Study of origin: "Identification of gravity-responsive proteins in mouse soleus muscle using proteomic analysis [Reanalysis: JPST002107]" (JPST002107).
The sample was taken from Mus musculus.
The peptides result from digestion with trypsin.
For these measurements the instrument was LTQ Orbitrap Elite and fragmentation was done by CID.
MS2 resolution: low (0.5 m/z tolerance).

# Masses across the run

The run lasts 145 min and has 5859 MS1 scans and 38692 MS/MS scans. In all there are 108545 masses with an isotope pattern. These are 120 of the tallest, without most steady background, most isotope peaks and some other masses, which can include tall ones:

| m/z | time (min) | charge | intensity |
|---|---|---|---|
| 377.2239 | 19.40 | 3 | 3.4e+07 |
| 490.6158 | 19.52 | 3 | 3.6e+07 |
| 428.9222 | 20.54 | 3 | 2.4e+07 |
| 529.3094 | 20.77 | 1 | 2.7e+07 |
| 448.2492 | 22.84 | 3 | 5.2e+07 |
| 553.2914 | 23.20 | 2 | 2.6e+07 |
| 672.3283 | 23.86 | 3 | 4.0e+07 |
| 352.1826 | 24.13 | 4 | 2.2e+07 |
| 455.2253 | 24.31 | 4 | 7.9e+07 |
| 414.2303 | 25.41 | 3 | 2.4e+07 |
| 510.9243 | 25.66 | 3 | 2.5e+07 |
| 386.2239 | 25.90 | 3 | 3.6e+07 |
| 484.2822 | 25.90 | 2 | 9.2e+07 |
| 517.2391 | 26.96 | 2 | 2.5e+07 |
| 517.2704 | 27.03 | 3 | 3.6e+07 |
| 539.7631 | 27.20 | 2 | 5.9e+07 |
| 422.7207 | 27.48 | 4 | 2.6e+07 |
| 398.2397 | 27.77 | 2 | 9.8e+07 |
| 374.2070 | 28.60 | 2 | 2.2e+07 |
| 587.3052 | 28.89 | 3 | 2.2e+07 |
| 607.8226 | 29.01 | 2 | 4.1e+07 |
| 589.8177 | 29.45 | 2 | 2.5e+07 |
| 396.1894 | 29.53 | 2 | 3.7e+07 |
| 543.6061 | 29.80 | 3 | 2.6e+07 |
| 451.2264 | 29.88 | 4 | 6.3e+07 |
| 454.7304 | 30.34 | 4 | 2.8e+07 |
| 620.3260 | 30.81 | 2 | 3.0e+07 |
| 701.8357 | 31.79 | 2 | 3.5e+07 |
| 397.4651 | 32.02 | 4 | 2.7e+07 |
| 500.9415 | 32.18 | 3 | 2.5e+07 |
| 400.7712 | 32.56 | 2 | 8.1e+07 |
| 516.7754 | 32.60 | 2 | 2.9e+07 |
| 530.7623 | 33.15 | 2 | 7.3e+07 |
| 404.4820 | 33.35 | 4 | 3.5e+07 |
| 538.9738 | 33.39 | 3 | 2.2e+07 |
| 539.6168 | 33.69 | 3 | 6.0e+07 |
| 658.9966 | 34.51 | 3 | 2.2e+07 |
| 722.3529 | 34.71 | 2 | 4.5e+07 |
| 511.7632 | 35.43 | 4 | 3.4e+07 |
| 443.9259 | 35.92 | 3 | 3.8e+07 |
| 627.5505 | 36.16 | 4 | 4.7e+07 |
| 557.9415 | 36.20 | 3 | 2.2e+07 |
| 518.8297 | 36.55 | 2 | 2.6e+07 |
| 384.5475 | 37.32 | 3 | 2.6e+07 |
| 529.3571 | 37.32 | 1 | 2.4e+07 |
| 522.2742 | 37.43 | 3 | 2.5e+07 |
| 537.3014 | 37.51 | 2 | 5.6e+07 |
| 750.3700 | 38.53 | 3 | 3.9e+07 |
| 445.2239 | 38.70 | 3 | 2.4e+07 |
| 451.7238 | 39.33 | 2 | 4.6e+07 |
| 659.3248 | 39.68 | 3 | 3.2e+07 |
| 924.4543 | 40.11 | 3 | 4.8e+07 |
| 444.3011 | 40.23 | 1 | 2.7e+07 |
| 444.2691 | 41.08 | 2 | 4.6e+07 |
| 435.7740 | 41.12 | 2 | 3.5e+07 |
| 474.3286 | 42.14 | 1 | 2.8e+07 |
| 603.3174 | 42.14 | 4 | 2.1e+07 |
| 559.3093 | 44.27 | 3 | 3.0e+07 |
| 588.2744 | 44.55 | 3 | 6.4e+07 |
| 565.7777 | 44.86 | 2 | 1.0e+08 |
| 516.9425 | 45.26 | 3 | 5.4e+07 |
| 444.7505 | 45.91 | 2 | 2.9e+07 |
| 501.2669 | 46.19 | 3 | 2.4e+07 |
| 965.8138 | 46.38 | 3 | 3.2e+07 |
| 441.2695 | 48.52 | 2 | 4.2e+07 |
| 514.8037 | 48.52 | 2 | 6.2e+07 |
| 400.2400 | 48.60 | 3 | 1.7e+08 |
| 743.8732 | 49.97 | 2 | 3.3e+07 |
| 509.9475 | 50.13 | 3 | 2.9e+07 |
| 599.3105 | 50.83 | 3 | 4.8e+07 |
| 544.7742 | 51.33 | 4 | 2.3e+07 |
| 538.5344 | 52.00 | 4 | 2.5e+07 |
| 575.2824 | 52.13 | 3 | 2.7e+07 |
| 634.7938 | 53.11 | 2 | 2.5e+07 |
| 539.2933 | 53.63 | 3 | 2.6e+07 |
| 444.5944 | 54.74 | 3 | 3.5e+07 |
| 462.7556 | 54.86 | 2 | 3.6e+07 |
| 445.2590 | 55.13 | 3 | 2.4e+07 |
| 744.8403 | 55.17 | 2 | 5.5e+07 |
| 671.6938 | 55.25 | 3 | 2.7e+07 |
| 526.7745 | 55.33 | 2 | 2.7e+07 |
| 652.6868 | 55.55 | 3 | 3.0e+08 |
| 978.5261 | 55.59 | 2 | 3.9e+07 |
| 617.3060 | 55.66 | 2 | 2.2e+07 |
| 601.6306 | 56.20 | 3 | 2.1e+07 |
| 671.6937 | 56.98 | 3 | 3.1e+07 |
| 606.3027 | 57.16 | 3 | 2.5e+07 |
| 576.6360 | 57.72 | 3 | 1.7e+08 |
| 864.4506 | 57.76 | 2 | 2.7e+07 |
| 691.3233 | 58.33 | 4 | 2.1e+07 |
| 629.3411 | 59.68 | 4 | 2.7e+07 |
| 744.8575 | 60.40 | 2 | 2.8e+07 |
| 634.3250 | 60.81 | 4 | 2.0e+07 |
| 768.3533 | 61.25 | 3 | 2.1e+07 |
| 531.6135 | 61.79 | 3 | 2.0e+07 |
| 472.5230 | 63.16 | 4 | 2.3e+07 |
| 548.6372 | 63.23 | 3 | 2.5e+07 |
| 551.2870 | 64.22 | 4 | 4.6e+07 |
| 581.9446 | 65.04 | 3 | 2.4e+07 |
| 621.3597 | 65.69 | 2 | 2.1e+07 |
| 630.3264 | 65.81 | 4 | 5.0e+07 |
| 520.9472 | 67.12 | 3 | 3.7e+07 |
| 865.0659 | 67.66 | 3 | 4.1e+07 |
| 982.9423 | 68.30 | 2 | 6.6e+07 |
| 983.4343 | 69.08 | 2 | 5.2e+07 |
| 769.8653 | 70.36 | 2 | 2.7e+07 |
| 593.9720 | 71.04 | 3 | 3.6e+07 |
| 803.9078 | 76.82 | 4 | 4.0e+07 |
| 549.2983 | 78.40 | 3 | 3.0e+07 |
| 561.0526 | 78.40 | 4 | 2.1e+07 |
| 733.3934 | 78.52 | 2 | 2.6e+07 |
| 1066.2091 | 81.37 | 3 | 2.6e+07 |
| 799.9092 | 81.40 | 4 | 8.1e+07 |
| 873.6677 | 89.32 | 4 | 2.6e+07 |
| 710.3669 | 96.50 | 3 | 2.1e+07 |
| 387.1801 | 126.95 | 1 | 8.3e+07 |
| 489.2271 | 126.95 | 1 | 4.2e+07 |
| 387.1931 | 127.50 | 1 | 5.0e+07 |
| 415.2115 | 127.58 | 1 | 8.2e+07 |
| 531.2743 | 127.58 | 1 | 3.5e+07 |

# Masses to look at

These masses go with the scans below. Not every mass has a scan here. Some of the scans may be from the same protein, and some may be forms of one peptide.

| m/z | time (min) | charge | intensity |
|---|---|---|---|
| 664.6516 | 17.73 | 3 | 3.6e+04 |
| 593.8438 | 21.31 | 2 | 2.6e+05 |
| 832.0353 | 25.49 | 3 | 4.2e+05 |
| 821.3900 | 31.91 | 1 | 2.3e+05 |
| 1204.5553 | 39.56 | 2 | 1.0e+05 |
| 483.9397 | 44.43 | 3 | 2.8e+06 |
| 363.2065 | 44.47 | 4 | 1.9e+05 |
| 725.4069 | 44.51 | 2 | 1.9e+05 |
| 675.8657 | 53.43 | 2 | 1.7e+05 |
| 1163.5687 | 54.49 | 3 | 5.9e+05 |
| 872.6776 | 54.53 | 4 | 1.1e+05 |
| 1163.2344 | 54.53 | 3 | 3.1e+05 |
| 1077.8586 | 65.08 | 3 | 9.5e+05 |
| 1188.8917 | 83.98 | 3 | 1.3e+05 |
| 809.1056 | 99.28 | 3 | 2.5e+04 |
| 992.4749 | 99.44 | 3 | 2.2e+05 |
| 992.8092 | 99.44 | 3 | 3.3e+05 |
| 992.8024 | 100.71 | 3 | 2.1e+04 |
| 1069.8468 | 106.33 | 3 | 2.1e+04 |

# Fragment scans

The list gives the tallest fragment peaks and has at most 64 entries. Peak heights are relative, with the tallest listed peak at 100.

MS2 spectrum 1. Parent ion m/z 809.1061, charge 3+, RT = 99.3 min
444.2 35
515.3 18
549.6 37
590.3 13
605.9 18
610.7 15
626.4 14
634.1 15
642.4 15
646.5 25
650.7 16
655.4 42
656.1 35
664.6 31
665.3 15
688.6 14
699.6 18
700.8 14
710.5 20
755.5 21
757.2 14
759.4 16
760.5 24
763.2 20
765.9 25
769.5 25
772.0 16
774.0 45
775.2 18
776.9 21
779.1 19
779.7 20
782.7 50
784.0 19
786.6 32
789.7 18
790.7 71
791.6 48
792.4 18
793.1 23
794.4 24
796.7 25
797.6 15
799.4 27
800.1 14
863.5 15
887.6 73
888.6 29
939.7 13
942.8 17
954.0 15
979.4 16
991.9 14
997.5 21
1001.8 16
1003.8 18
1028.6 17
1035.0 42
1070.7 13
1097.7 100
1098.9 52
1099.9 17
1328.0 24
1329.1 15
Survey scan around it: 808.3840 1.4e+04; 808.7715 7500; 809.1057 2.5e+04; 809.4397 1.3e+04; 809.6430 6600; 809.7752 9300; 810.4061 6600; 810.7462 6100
Best match: no peptide assigned

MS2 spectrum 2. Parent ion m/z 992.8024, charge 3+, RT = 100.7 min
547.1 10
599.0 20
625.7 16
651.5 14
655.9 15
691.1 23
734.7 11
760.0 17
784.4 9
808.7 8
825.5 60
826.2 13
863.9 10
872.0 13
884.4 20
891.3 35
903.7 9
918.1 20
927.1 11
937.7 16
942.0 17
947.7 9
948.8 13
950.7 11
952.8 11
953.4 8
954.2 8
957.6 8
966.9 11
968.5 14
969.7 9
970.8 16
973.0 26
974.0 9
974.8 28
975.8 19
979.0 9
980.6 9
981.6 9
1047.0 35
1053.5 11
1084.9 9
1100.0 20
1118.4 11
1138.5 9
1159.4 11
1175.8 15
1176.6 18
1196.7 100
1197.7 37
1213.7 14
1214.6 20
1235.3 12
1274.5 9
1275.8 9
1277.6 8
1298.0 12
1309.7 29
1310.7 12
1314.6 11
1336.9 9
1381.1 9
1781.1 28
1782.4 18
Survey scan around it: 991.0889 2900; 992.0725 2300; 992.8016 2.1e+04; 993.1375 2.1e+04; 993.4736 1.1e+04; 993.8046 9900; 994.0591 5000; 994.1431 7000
Best match: VTATYNQSPASFLSSILPSQPDYC[+57.0215]N[+0.9840]SK
Estimated probability: 0.55
From: Myotilin (Myot, Q9JIF9), if the peptide is right
Labelled peaks: 599.0: y10^2, 691.1: b13^2, 734.7: b14^2, 825.5: b16-18^2, 884.4: y7, 891.3: b17^2, 973.0: y17^2, 1047.0: b20^2, 1100.0: y20^2, 1196.7: y10, 1197.7: y10 13C, 1309.7: y11, 1310.7: y11 13C, 1314.6: b24^2, 1781.1: b17

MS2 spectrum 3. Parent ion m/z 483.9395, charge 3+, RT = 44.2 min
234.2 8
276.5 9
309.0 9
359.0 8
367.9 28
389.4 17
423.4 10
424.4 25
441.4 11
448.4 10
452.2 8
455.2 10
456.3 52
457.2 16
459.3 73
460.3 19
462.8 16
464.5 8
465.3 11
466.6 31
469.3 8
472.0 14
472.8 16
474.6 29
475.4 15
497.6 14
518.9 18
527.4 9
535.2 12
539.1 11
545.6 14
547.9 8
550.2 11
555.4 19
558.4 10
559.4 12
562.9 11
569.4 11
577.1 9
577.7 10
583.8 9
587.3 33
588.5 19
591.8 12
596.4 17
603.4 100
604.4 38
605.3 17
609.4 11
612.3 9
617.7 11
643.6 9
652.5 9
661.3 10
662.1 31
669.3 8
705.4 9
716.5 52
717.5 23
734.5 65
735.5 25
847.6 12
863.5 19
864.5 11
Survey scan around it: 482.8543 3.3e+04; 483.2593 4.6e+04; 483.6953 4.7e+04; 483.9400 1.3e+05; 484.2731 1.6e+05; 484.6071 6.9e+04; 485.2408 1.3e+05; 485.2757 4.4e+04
Best match: RAPMFIFKPQSK
Estimated probability: 0.99
From: Myotilin (Myot, Q9JIF9)
Labelled peaks: 234.2: y2, 359.0: b6^2 or y6-18^2, 367.9: y6^2, 424.4: y7^2, 456.3: b4, 457.2: b4 13C, 459.3: y4, 460.3: y4 13C, 569.4: y5-18, 587.3: y5, 603.4: b5, 604.4: b5 13C, 652.5: b11^2, 716.5: b6, 717.5: b6 13C, 734.5: y6, 735.5: y6 13C, 847.6: y7, 863.5: b7, 864.5: b7 13C

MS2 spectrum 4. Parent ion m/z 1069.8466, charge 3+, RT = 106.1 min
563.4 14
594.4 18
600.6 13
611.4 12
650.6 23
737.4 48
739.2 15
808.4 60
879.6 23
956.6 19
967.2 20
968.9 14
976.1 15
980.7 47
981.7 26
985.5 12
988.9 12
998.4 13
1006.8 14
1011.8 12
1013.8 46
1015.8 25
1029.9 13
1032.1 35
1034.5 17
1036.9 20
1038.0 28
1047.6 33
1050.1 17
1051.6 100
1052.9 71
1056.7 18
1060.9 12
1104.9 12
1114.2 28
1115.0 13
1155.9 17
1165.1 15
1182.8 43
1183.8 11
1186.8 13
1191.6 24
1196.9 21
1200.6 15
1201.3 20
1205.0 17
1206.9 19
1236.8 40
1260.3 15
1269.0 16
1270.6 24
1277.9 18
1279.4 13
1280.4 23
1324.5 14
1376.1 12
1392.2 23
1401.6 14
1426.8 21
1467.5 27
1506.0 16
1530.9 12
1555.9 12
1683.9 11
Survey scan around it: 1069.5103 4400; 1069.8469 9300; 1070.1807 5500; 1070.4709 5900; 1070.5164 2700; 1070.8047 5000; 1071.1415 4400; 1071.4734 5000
Best match: DIK[+58.0055]EKLC[+57.0215]YVALDFENEMATAASSSSLEK
Estimated probability: 0.15
Next best: DIKEK[+58.0055]LC[+57.0215]YVALDFENEMATAASSSSLEK - 0.15
From: Actin, alpha skeletal muscle (Acta1, P68134) (or a close relative), if the peptide is right
Labelled peaks for the leading candidate: 563.4: y5, 650.6: y6, 737.4: y7, 808.4: y8, 879.6: y9, 980.7: y10, 981.7: y10 13C, 1013.8: b16^2, 1051.6: y11, 1165.1: b19^2, 1182.8: y12, 1183.8: y12 13C, 1200.6: b20^2, 1269.0: y23^2

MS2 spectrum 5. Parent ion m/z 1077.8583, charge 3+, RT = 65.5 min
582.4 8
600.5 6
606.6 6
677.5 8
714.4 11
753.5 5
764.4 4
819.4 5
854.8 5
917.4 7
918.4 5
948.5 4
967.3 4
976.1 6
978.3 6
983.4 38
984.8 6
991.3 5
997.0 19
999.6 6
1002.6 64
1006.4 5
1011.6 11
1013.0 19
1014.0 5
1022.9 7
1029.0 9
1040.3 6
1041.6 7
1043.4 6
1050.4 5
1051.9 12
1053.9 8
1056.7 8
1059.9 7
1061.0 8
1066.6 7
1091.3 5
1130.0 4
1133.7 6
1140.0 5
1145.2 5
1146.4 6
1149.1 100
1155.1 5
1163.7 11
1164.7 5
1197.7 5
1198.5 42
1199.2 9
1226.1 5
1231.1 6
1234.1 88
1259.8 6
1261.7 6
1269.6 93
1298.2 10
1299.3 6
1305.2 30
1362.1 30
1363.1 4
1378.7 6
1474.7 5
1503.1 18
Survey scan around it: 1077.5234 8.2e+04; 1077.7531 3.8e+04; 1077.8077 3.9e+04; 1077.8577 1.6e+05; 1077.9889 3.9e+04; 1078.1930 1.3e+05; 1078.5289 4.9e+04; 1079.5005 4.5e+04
Best match: LLGPQNAAAVFQAQN[+0.9840]SDVQDSPQHNPEQAR
Estimated probability: 0.35
Next best: LLGPQNAAAVFQAQNSDVQ[+0.9840]DSPQHNPEQAR - 0.20; LLGPQNAAAVFQAQ[+0.9840]NSDVQDSPQHNPEQAR - 0.15; LLGPQNAAAVFQAQNSDVQDSPQ[+0.9840]HNPEQAR - 0.05
From: Myotilin (Myot, Q9JIF9), if the peptide is right
Labelled peaks for the leading candidate: 582.4: y10^2 or y5-18, 600.5: y5, 677.5: b7-17, 714.4: y6, 819.4: b9-17, 976.1: y17^2, 983.4: y27^3, 1002.6: y28^3 or y18-18^2, 1011.6: y18^2, 1149.1: y20^2, 1163.7: y10, 1164.7: y10 13C, 1198.5: y21^2, 1234.1: y22^2, 1259.8: b24^2, 1269.6: y23^2, 1305.2: y24^2, 1362.1: y25^2, 1474.7: y27^2, 1503.1: y28^2

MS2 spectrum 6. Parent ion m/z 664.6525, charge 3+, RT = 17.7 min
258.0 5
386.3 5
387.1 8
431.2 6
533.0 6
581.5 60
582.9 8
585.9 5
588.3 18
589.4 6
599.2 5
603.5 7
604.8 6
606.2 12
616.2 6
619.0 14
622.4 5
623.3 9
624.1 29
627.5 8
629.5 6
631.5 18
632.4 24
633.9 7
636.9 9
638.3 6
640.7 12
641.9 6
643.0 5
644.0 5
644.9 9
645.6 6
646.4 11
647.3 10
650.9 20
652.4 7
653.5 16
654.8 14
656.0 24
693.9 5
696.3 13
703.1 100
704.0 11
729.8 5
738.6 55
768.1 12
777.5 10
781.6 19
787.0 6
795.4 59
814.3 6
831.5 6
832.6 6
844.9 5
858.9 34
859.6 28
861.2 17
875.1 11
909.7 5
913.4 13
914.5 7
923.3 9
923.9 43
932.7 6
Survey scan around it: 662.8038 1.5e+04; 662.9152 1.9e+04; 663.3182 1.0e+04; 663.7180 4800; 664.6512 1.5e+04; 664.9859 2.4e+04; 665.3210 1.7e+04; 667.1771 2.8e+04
Best match: SRSSSRAEANDQDAIQEK
Estimated probability: 0.99
From: Myotilin (Myot, Q9JIF9)
Labelled peaks: 258.0: y2-18, 581.5: b11^2, 588.3: y5, 589.4: y5 13C, 703.1: y6, 704.0: y6 13C, 738.6: b14^2, 795.4: b15^2, 858.9: b16^2, 861.2: b8, 875.1: y16^2, 923.3: b17^2

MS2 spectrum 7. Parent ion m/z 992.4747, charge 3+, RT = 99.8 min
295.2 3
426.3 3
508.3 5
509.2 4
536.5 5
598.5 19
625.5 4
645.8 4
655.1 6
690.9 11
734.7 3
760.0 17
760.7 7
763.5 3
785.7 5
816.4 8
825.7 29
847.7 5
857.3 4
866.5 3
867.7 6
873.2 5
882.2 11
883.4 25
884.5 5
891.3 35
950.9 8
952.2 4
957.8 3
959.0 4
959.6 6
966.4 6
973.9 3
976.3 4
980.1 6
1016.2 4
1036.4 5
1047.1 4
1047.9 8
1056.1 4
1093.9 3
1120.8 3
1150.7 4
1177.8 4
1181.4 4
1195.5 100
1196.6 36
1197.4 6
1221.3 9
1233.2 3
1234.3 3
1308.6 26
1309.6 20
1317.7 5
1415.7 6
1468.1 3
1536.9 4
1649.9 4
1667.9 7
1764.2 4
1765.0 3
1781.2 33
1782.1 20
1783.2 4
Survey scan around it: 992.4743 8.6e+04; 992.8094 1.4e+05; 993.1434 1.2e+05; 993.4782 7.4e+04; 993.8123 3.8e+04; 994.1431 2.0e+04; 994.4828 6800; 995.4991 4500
Best match: VTATYNQSPASFLSSILPSQPDYC[+57.0215]NSK
Estimated probability: 0.90
From: Myotilin (Myot, Q9JIF9)
Labelled peaks: 508.3: y4, 598.5: y10^2, 690.9: b13^2, 825.7: b16-18^2, 882.2: b17-18^2, 883.4: y7, 884.5: y7 13C, 891.3: b17^2, 1047.9: y19-17^2, 1056.1: y19^2, 1195.5: y10, 1196.6: y10 13C, 1308.6: y11, 1309.6: y11 13C, 1649.9: b16-18, 1667.9: b16, 1781.2: b17, 1782.1: b17 13C

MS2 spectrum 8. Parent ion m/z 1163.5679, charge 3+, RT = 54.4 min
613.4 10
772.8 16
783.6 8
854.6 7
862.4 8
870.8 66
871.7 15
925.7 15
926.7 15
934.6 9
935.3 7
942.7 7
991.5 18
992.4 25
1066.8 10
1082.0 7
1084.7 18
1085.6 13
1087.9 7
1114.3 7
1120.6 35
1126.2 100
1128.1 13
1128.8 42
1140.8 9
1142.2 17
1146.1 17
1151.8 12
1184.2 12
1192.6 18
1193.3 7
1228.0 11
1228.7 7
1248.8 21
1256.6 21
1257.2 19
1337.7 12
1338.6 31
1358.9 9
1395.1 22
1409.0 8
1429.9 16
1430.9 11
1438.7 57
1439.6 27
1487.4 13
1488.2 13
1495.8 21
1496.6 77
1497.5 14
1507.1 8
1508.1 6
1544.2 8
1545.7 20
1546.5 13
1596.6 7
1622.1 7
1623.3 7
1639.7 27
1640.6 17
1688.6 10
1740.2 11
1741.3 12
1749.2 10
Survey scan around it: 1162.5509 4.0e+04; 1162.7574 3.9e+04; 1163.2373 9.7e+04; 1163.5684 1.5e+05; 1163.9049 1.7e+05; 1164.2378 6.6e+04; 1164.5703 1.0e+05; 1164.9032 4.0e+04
Best match: IPSTVDSNYQQ[+0.9840]SSVNQPVNAMSSQAANARPTPK
Estimated probability: 0.30
Next best: IPSTVDSNYQQSSVNQPVN[+0.9840]AMSSQAANARPTPK - 0.25; IPSTVDSNYQQSSVN[+0.9840]QPVNAMSSQAANARPTPK - 0.15; IPSTVDSN[+0.9840]YQQSSVNQPVNAMSSQAANARPTPK - 0.10
From: Myotilin (Myot, Q9JIF9)
Labelled peaks for the leading candidate: 613.4: b6, 783.6: y7, 854.6: y8, 870.8: y17^2, 925.7: y9 or y18-18^2, 934.6: y18^2, 991.5: y19^2, 1084.7: y21^2, 1126.2: y32^3, 1128.1: y22^2, 1140.8: y11, 1192.6: y23^2, 1256.6: y24^2, 1338.6: y25^2, 1358.9: y13, 1395.1: y26^2, 1429.9: y14 or y27-18^2, 1438.7: y27^2, 1487.4: y28-18^2, 1496.6: y28^2, 1545.7: y29^2, 1596.6: y30^2, 1639.7: y31^2, 1688.6: y32^2

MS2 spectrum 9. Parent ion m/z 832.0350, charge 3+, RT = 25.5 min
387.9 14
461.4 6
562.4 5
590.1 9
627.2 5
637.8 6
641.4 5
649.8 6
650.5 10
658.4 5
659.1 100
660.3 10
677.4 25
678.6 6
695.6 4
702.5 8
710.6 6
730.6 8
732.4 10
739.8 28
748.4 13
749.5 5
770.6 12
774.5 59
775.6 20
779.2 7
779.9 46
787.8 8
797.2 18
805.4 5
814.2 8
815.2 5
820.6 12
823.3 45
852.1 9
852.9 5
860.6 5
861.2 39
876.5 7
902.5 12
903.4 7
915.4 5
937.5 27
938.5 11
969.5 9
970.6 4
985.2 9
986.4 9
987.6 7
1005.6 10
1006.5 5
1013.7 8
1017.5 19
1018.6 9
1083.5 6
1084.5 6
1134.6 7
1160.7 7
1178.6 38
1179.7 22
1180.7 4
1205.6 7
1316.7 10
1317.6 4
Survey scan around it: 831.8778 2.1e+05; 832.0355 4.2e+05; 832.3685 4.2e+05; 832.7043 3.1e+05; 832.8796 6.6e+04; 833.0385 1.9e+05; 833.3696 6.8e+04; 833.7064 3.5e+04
Best match: ATLESPGMDDQAGDTETEALQ[+0.9840]SAR
Estimated probability: 0.15
Next best: ATLESPGMDDQ[+0.9840]AGDTETEALQSAR - 0.10
From: DNA-directed RNA polymerase I subunit RPA49 (Polr1e, Q8K202), if the peptide is right
Labelled peaks for the leading candidate: 730.6: y14-18^2, 739.8: y14^2, 797.2: y15^2, 860.6: b17^2, 876.5: y8, 902.5: b9, 903.4: b9 13C, 1005.6: y9, 1006.5: y9 13C, 1017.5: b10, 1018.6: b10 13C, 1160.7: b23^2

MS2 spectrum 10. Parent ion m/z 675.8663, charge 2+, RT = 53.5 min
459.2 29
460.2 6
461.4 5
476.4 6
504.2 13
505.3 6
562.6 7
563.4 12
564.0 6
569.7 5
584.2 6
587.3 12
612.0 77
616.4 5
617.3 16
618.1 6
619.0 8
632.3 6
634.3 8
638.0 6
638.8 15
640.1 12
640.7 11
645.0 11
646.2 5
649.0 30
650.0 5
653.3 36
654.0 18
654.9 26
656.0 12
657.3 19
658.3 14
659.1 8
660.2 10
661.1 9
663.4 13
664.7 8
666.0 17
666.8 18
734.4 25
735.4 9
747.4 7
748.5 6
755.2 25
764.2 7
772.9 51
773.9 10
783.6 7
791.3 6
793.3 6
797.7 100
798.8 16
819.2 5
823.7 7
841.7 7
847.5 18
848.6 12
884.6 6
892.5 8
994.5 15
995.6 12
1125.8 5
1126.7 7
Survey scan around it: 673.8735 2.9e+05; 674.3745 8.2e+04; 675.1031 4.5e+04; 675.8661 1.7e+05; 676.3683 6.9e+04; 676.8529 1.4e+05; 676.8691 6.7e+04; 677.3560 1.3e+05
Relative to scan 3, the neutral mass is about 99.08 Da lighter. The peaks in common include that scan's y4, y5, y6 and y7. Shifted by that mass: that scan's b5 to 504.2 (b4 here), b6 to 617.3 (b5 here), b7 to 764.2 (b6 here).
Best match: [+57.0215]-APMFIFKPQSK
Estimated probability: 0.70
From: Myotilin (Myot, Q9JIF9), if the peptide is right
Labelled peaks: 459.2: y4, 460.2: y4 13C, 504.2: b4, 505.3: b4 13C, 563.4: y9^2, 587.3: y5, 612.0: y10^2, 617.3: b5, 666.8: precursor-18^2, 734.4: y6, 735.4: y6 13C, 764.2: b6, 847.5: y7, 848.6: y7 13C, 892.5: b7, 994.5: y8, 995.6: y8 13C

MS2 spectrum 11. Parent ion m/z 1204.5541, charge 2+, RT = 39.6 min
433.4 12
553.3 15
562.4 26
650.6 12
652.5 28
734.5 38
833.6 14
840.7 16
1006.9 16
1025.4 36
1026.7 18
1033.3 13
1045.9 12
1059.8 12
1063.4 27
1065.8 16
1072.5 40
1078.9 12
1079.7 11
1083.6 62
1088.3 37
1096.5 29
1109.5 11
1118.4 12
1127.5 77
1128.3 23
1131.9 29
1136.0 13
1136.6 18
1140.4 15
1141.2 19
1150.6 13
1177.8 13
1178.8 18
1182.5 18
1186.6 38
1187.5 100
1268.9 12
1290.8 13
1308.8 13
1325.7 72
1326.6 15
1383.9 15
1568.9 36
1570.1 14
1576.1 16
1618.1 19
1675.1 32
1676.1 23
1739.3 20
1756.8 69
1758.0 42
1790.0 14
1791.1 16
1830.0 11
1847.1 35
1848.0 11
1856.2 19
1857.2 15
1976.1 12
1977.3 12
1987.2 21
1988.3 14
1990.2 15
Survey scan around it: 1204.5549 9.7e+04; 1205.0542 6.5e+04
Best match: HQGVMVGMGQK[+57.0215]DSYVGDEAQSK
Estimated probability: 0.50
Next best: HQGVMVGMGQKD[+57.0215]SYVGDEAQSK - 0.20
From: Actin, alpha skeletal muscle (Acta1, P68134) (or a close relative), if the peptide is right
Labelled peaks for the leading candidate: 433.4: y4, 553.3: b5, 562.4: y5, 652.5: b6, 734.5: y7, 833.6: y8, 840.7: b8, 1025.4: b10, 1072.5: y20^2, 1083.6: y10, 1088.3: b20^2, 1131.9: b21^2, 1308.8: b12-17, 1325.7: b12, 1326.6: b12 13C, 1383.9: y12, 1568.9: y14, 1570.1: y14 13C, 1576.1: b14, 1675.1: b15, 1676.1: b15 13C, 1756.8: y16, 1758.0: y16 13C, 1830.0: b17-17, 1847.1: b17, 1848.0: b17 13C, 1856.2: y17, 1857.2: y17 13C, 1976.1: b18, 1977.3: b18 13C, 1987.2: y18, 1988.3: y18 13C

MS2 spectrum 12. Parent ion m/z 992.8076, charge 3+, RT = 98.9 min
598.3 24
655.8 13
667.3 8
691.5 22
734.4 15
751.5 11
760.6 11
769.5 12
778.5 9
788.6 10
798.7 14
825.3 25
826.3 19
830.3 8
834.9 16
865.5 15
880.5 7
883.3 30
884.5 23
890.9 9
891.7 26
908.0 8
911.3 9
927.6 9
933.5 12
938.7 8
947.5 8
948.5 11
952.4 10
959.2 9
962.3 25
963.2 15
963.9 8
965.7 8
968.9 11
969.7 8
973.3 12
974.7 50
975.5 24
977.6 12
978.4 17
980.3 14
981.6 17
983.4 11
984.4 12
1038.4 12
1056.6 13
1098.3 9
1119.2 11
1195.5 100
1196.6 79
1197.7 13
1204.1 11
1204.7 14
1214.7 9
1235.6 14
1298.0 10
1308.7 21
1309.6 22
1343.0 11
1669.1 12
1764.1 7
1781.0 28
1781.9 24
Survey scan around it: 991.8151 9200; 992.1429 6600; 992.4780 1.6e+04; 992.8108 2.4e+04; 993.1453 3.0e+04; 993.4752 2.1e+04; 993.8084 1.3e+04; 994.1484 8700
Best match: VTATYNQSPASFLSSILPSQPDYC[+57.0215]NSK as its M+1 isotope
Estimated probability: 0.35
From: Myotilin (Myot, Q9JIF9), if the peptide is right
Labelled peaks: 598.3: y10^2, 734.4: b14^2, 778.5: b7, 798.7: y14^2, 865.5: b8, 883.3: y7, 890.9: b17^2, 962.3: b9, 963.2: b9 13C, 983.4: b19^2, 1098.3: y9, 1195.5: y10, 1196.6: y10 13C, 1308.7: y11, 1764.1: b17-17, 1781.0: b17, 1781.9: b17 13C

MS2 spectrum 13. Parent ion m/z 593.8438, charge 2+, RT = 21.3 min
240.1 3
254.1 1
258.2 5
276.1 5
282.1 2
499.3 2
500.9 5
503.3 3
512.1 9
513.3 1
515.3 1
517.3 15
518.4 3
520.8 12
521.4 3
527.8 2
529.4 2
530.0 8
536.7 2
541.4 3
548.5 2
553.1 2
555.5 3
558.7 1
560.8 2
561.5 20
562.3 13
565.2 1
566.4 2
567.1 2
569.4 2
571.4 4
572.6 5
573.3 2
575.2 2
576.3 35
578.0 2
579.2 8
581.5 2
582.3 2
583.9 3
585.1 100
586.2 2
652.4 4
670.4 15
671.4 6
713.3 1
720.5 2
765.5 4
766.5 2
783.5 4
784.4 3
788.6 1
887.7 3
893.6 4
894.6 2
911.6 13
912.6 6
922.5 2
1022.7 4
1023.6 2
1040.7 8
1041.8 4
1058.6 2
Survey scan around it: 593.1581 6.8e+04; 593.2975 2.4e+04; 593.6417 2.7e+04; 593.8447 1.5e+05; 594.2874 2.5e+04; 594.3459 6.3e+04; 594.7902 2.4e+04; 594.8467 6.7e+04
Best match: [+57.0215]-EIVRDIKEK
Estimated probability: 0.70
Next best: E[+57.0215]IVRDIKEK - 0.05
From: Actin, alpha skeletal muscle (Acta1, P68134) (or a close relative), if the peptide is right
Labelled peaks for the leading candidate: 258.2: y2-18, 276.1: y2, 500.9: y8^2, 512.1: b8-18^2, 517.3: y4, 518.4: y4 13C, 520.8: b8^2, 585.1: precursor-18^2, 652.4: b5-18, 670.4: b5, 671.4: b5 13C, 765.5: b6-18, 783.5: b6, 784.4: b6 13C, 887.7: y7, 893.6: b7-18, 911.6: b7, 912.6: b7 13C, 1022.7: b8-18, 1040.7: b8, 1041.8: b8 13C

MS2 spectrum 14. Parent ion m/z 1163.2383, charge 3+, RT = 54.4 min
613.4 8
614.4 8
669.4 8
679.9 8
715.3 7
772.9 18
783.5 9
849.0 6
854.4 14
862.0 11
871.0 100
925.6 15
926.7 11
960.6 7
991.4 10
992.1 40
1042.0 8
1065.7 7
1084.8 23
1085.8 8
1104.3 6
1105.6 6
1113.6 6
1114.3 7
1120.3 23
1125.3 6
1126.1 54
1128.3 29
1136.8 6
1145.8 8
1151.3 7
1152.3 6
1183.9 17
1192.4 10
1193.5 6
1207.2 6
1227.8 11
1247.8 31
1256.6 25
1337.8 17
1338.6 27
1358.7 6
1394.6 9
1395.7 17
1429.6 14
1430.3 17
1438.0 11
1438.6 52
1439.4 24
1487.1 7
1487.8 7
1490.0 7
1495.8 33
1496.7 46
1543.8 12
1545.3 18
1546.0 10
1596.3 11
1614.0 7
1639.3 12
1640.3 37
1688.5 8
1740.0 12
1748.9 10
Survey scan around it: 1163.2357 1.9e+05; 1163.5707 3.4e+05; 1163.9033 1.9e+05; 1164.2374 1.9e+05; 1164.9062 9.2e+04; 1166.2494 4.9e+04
Best match: IPSTVDSNYQQSSVNQPVNAMSSQAANARPTPK
Estimated probability: 0.99
From: Myotilin (Myot, Q9JIF9)
Labelled peaks: 613.4: b6, 614.4: y12^2, 669.4: y6, 679.9: y13^2, 715.3: y14^2, 783.5: y7, 854.4: y8, 925.6: y9, 991.4: y19^2, 1065.7: b20^2, 1084.8: y21^2, 1105.6: b10, 1128.3: y22^2, 1192.4: y23^2, 1227.8: y12, 1256.6: y24^2, 1337.8: y25^2, 1358.7: y13, 1394.6: y26^2, 1429.6: y14, 1438.6: y27^2, 1495.8: y28^2, 1543.8: y15, 1545.3: y29^2, 1639.3: y31^2, 1740.0: y17, 1748.9: b16

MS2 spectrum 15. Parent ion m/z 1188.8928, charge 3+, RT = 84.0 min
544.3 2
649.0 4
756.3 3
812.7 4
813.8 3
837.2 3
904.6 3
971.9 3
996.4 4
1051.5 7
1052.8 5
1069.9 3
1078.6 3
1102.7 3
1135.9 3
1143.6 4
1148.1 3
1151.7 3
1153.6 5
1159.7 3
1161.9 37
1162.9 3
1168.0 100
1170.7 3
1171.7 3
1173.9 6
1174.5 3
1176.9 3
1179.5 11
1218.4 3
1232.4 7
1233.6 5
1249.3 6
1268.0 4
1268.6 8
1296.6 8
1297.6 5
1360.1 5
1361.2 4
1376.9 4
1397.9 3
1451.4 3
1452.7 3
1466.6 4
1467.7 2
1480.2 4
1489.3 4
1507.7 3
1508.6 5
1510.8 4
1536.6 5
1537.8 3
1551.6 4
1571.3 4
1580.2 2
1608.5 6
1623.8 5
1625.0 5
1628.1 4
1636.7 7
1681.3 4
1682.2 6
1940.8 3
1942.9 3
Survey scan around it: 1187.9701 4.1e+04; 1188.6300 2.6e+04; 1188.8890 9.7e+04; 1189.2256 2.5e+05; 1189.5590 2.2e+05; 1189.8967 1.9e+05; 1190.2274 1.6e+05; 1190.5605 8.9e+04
Best match: FRC[+57.0215]PETLFQPSFIGMESAGIH[+57.0215]ETTYNSIM[+15.9949]K
Estimated probability: 0.35
Next best: FRC[+57.0215]PETLFQPSFIGMESAGIHETTYNSIM[+15.9949]K[+57.0215] - 0.25; FRC[+57.0215]PETLFQPSFIGMESAGIHE[+57.0215]TTYNSIM[+15.9949]K - 0.05
From: Actin, alpha skeletal muscle (Acta1, P68134) (or a close relative), if the peptide is right
Labelled peaks for the leading candidate: 544.3: b4-17, 904.6: b7, 1051.5: b8, 1078.6: b19^2, 1102.7: y9, 1179.5: b9, 1232.4: b21^2, 1397.9: b24^2, 1510.8: b12, 1537.8: y13, 1623.8: b13, 1625.0: b13 13C

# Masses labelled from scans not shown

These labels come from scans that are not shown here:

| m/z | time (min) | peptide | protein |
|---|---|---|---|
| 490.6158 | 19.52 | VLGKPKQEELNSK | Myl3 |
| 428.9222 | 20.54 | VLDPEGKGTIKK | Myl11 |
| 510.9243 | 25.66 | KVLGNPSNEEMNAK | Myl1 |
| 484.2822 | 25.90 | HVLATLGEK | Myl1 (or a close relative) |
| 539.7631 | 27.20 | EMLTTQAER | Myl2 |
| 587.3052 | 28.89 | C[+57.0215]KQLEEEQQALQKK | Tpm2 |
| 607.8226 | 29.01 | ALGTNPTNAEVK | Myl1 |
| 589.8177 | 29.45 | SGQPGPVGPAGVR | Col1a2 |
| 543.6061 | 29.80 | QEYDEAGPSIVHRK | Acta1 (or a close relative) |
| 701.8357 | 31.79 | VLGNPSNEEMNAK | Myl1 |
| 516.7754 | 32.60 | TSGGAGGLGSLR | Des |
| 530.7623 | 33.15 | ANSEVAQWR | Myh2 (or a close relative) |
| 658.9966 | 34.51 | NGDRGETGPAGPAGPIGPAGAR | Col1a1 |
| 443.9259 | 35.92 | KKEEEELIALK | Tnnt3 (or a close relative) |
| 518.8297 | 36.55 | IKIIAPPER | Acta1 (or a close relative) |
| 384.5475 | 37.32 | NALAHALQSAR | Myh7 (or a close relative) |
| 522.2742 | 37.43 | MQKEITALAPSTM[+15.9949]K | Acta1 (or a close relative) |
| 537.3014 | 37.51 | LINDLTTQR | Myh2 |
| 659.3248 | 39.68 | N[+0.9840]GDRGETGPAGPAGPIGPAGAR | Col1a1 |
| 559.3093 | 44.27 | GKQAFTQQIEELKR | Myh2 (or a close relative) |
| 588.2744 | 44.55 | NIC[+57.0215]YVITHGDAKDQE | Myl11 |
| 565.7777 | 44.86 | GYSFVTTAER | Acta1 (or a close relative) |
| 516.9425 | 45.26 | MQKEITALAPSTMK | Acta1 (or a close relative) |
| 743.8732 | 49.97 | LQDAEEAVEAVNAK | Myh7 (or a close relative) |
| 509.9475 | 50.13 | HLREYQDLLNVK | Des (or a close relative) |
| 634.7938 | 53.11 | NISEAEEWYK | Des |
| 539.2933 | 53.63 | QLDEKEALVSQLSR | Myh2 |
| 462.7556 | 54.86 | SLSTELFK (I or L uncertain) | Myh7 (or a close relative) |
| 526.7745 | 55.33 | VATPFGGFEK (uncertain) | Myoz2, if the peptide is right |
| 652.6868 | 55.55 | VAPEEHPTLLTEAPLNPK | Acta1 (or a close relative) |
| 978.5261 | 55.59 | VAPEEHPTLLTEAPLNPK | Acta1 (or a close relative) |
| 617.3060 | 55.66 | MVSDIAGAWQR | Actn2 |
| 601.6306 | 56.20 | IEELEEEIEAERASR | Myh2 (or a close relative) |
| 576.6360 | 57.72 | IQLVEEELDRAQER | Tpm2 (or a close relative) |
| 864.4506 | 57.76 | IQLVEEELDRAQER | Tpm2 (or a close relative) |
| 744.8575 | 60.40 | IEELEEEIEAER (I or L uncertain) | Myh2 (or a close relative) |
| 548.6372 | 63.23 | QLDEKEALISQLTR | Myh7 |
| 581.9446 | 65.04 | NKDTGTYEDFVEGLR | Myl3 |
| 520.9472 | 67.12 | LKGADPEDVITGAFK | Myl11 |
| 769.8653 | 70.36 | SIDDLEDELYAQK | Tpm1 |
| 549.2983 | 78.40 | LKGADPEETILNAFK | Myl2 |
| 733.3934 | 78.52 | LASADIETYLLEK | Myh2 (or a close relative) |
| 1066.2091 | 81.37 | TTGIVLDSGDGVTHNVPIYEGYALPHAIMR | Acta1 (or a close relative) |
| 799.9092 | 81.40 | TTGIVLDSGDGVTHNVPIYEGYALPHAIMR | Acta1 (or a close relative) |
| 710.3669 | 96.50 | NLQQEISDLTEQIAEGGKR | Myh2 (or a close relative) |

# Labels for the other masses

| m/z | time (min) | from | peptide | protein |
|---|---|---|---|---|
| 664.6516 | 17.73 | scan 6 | SRSSSRAEANDQDAIQEK | Myot |
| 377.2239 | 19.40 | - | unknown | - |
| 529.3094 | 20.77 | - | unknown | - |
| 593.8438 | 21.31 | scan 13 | [+57.0215]-EIVRDIKEK (uncertain) | Acta1 (or a close relative), if the peptide is right |
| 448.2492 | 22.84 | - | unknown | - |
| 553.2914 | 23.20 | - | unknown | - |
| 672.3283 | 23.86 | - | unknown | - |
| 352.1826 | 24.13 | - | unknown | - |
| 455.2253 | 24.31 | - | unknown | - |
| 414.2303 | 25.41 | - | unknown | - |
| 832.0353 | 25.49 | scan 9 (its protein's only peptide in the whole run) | ATLESPGMDDQAGDTETEALQ[+0.9840]SAR (only a guess) | Polr1e, if the peptide is right (rests on one peptide) |
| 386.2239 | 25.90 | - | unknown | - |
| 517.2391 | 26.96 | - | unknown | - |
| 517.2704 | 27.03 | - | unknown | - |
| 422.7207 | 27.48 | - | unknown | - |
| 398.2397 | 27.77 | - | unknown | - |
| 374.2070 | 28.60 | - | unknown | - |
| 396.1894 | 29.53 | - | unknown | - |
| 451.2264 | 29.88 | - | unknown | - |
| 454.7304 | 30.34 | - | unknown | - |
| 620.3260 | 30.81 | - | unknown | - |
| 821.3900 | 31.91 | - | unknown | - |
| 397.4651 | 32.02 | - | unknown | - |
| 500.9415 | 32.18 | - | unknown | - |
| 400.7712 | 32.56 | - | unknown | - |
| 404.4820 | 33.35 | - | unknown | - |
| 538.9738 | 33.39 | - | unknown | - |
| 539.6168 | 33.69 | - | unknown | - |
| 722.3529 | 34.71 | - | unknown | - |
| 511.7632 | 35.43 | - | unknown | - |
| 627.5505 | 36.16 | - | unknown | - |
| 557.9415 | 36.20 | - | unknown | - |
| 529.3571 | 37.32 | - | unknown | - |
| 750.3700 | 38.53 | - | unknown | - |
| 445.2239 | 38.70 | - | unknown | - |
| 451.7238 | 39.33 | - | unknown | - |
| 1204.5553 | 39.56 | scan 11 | HQGVMVGMGQK[+57.0215]DSYVGDEAQSK (uncertain) | Acta1 (or a close relative), if the peptide is right |
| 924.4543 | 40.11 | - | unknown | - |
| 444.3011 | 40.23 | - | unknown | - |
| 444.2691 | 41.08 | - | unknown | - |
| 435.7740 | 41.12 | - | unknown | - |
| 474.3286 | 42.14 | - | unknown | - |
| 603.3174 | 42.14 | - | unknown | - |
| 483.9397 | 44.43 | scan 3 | RAPMFIFKPQSK | Myot |
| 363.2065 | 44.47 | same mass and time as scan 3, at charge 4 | RAPMFIFKPQSK | Myot |
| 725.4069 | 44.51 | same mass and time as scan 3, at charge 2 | RAPMFIFKPQSK | Myot |
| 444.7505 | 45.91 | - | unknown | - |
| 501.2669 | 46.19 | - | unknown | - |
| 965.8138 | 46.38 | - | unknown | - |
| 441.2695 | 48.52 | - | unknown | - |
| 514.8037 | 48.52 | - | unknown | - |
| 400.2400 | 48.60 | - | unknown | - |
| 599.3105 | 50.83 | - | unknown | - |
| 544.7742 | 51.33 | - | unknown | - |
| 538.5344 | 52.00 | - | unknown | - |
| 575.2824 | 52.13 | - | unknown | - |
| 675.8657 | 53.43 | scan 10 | [+57.0215]-APMFIFKPQSK (uncertain) | Myot, if the peptide is right |
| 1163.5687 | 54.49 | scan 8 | IPSTVDSNYQQ[+0.9840]SSVNQPVNAMSSQAANARPTPK (site uncertain) | Myot |
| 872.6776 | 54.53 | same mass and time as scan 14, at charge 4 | IPSTVDSNYQQSSVNQPVNAMSSQAANARPTPK | Myot |
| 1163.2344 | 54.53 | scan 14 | IPSTVDSNYQQSSVNQPVNAMSSQAANARPTPK | Myot |
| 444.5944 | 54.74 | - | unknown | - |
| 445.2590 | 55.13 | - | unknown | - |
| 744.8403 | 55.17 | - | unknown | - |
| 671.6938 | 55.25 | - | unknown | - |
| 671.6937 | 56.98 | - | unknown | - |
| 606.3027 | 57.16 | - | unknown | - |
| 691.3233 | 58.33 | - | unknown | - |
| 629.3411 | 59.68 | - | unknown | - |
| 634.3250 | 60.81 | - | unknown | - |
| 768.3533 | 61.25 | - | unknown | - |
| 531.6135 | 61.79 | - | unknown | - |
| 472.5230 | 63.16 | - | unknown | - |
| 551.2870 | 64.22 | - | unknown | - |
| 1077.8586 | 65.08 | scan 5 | LLGPQNAAAVFQAQN[+0.9840]SDVQDSPQHNPEQAR (only a guess) | Myot, if the peptide is right |
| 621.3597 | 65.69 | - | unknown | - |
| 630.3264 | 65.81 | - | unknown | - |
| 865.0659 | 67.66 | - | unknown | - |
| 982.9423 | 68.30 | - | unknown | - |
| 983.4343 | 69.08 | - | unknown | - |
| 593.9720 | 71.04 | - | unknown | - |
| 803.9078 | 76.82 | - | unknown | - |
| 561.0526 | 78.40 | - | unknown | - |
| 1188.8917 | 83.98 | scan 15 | FRC[+57.0215]PETLFQPSFIGMESAGIH[+57.0215]ETTYNSIM[+15.9949]K (only a guess) | Acta1 (or a close relative), if the peptide is right |
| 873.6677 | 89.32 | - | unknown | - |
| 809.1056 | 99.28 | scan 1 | unknown | - |
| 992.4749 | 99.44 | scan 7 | VTATYNQSPASFLSSILPSQPDYC[+57.0215]NSK | Myot |
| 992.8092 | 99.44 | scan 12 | VTATYNQSPASFLSSILPSQPDYC[+57.0215]NSK as its M+1 isotope (only a guess) | Myot, if the peptide is right |
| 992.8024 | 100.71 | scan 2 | VTATYNQSPASFLSSILPSQPDYC[+57.0215]N[+0.9840]SK (uncertain) | Myot, if the peptide is right |
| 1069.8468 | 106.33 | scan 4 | DIK[+58.0055]EKLC[+57.0215]YVALDFENEMATAASSSSLEK (only a guess) | Acta1 (or a close relative), if the peptide is right |
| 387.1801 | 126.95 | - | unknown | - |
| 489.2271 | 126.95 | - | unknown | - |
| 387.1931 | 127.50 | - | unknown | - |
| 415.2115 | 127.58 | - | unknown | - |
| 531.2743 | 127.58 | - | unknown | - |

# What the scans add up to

- Scans 3, 6, 7, 8 and 14: 4 peptides of Myotilin (Myot, Q9JIF9). These scans cover residues 84-143, 227-244 and 345-356 of its 496 residues. Scans 2, 5, 10 and 12 may belong here too.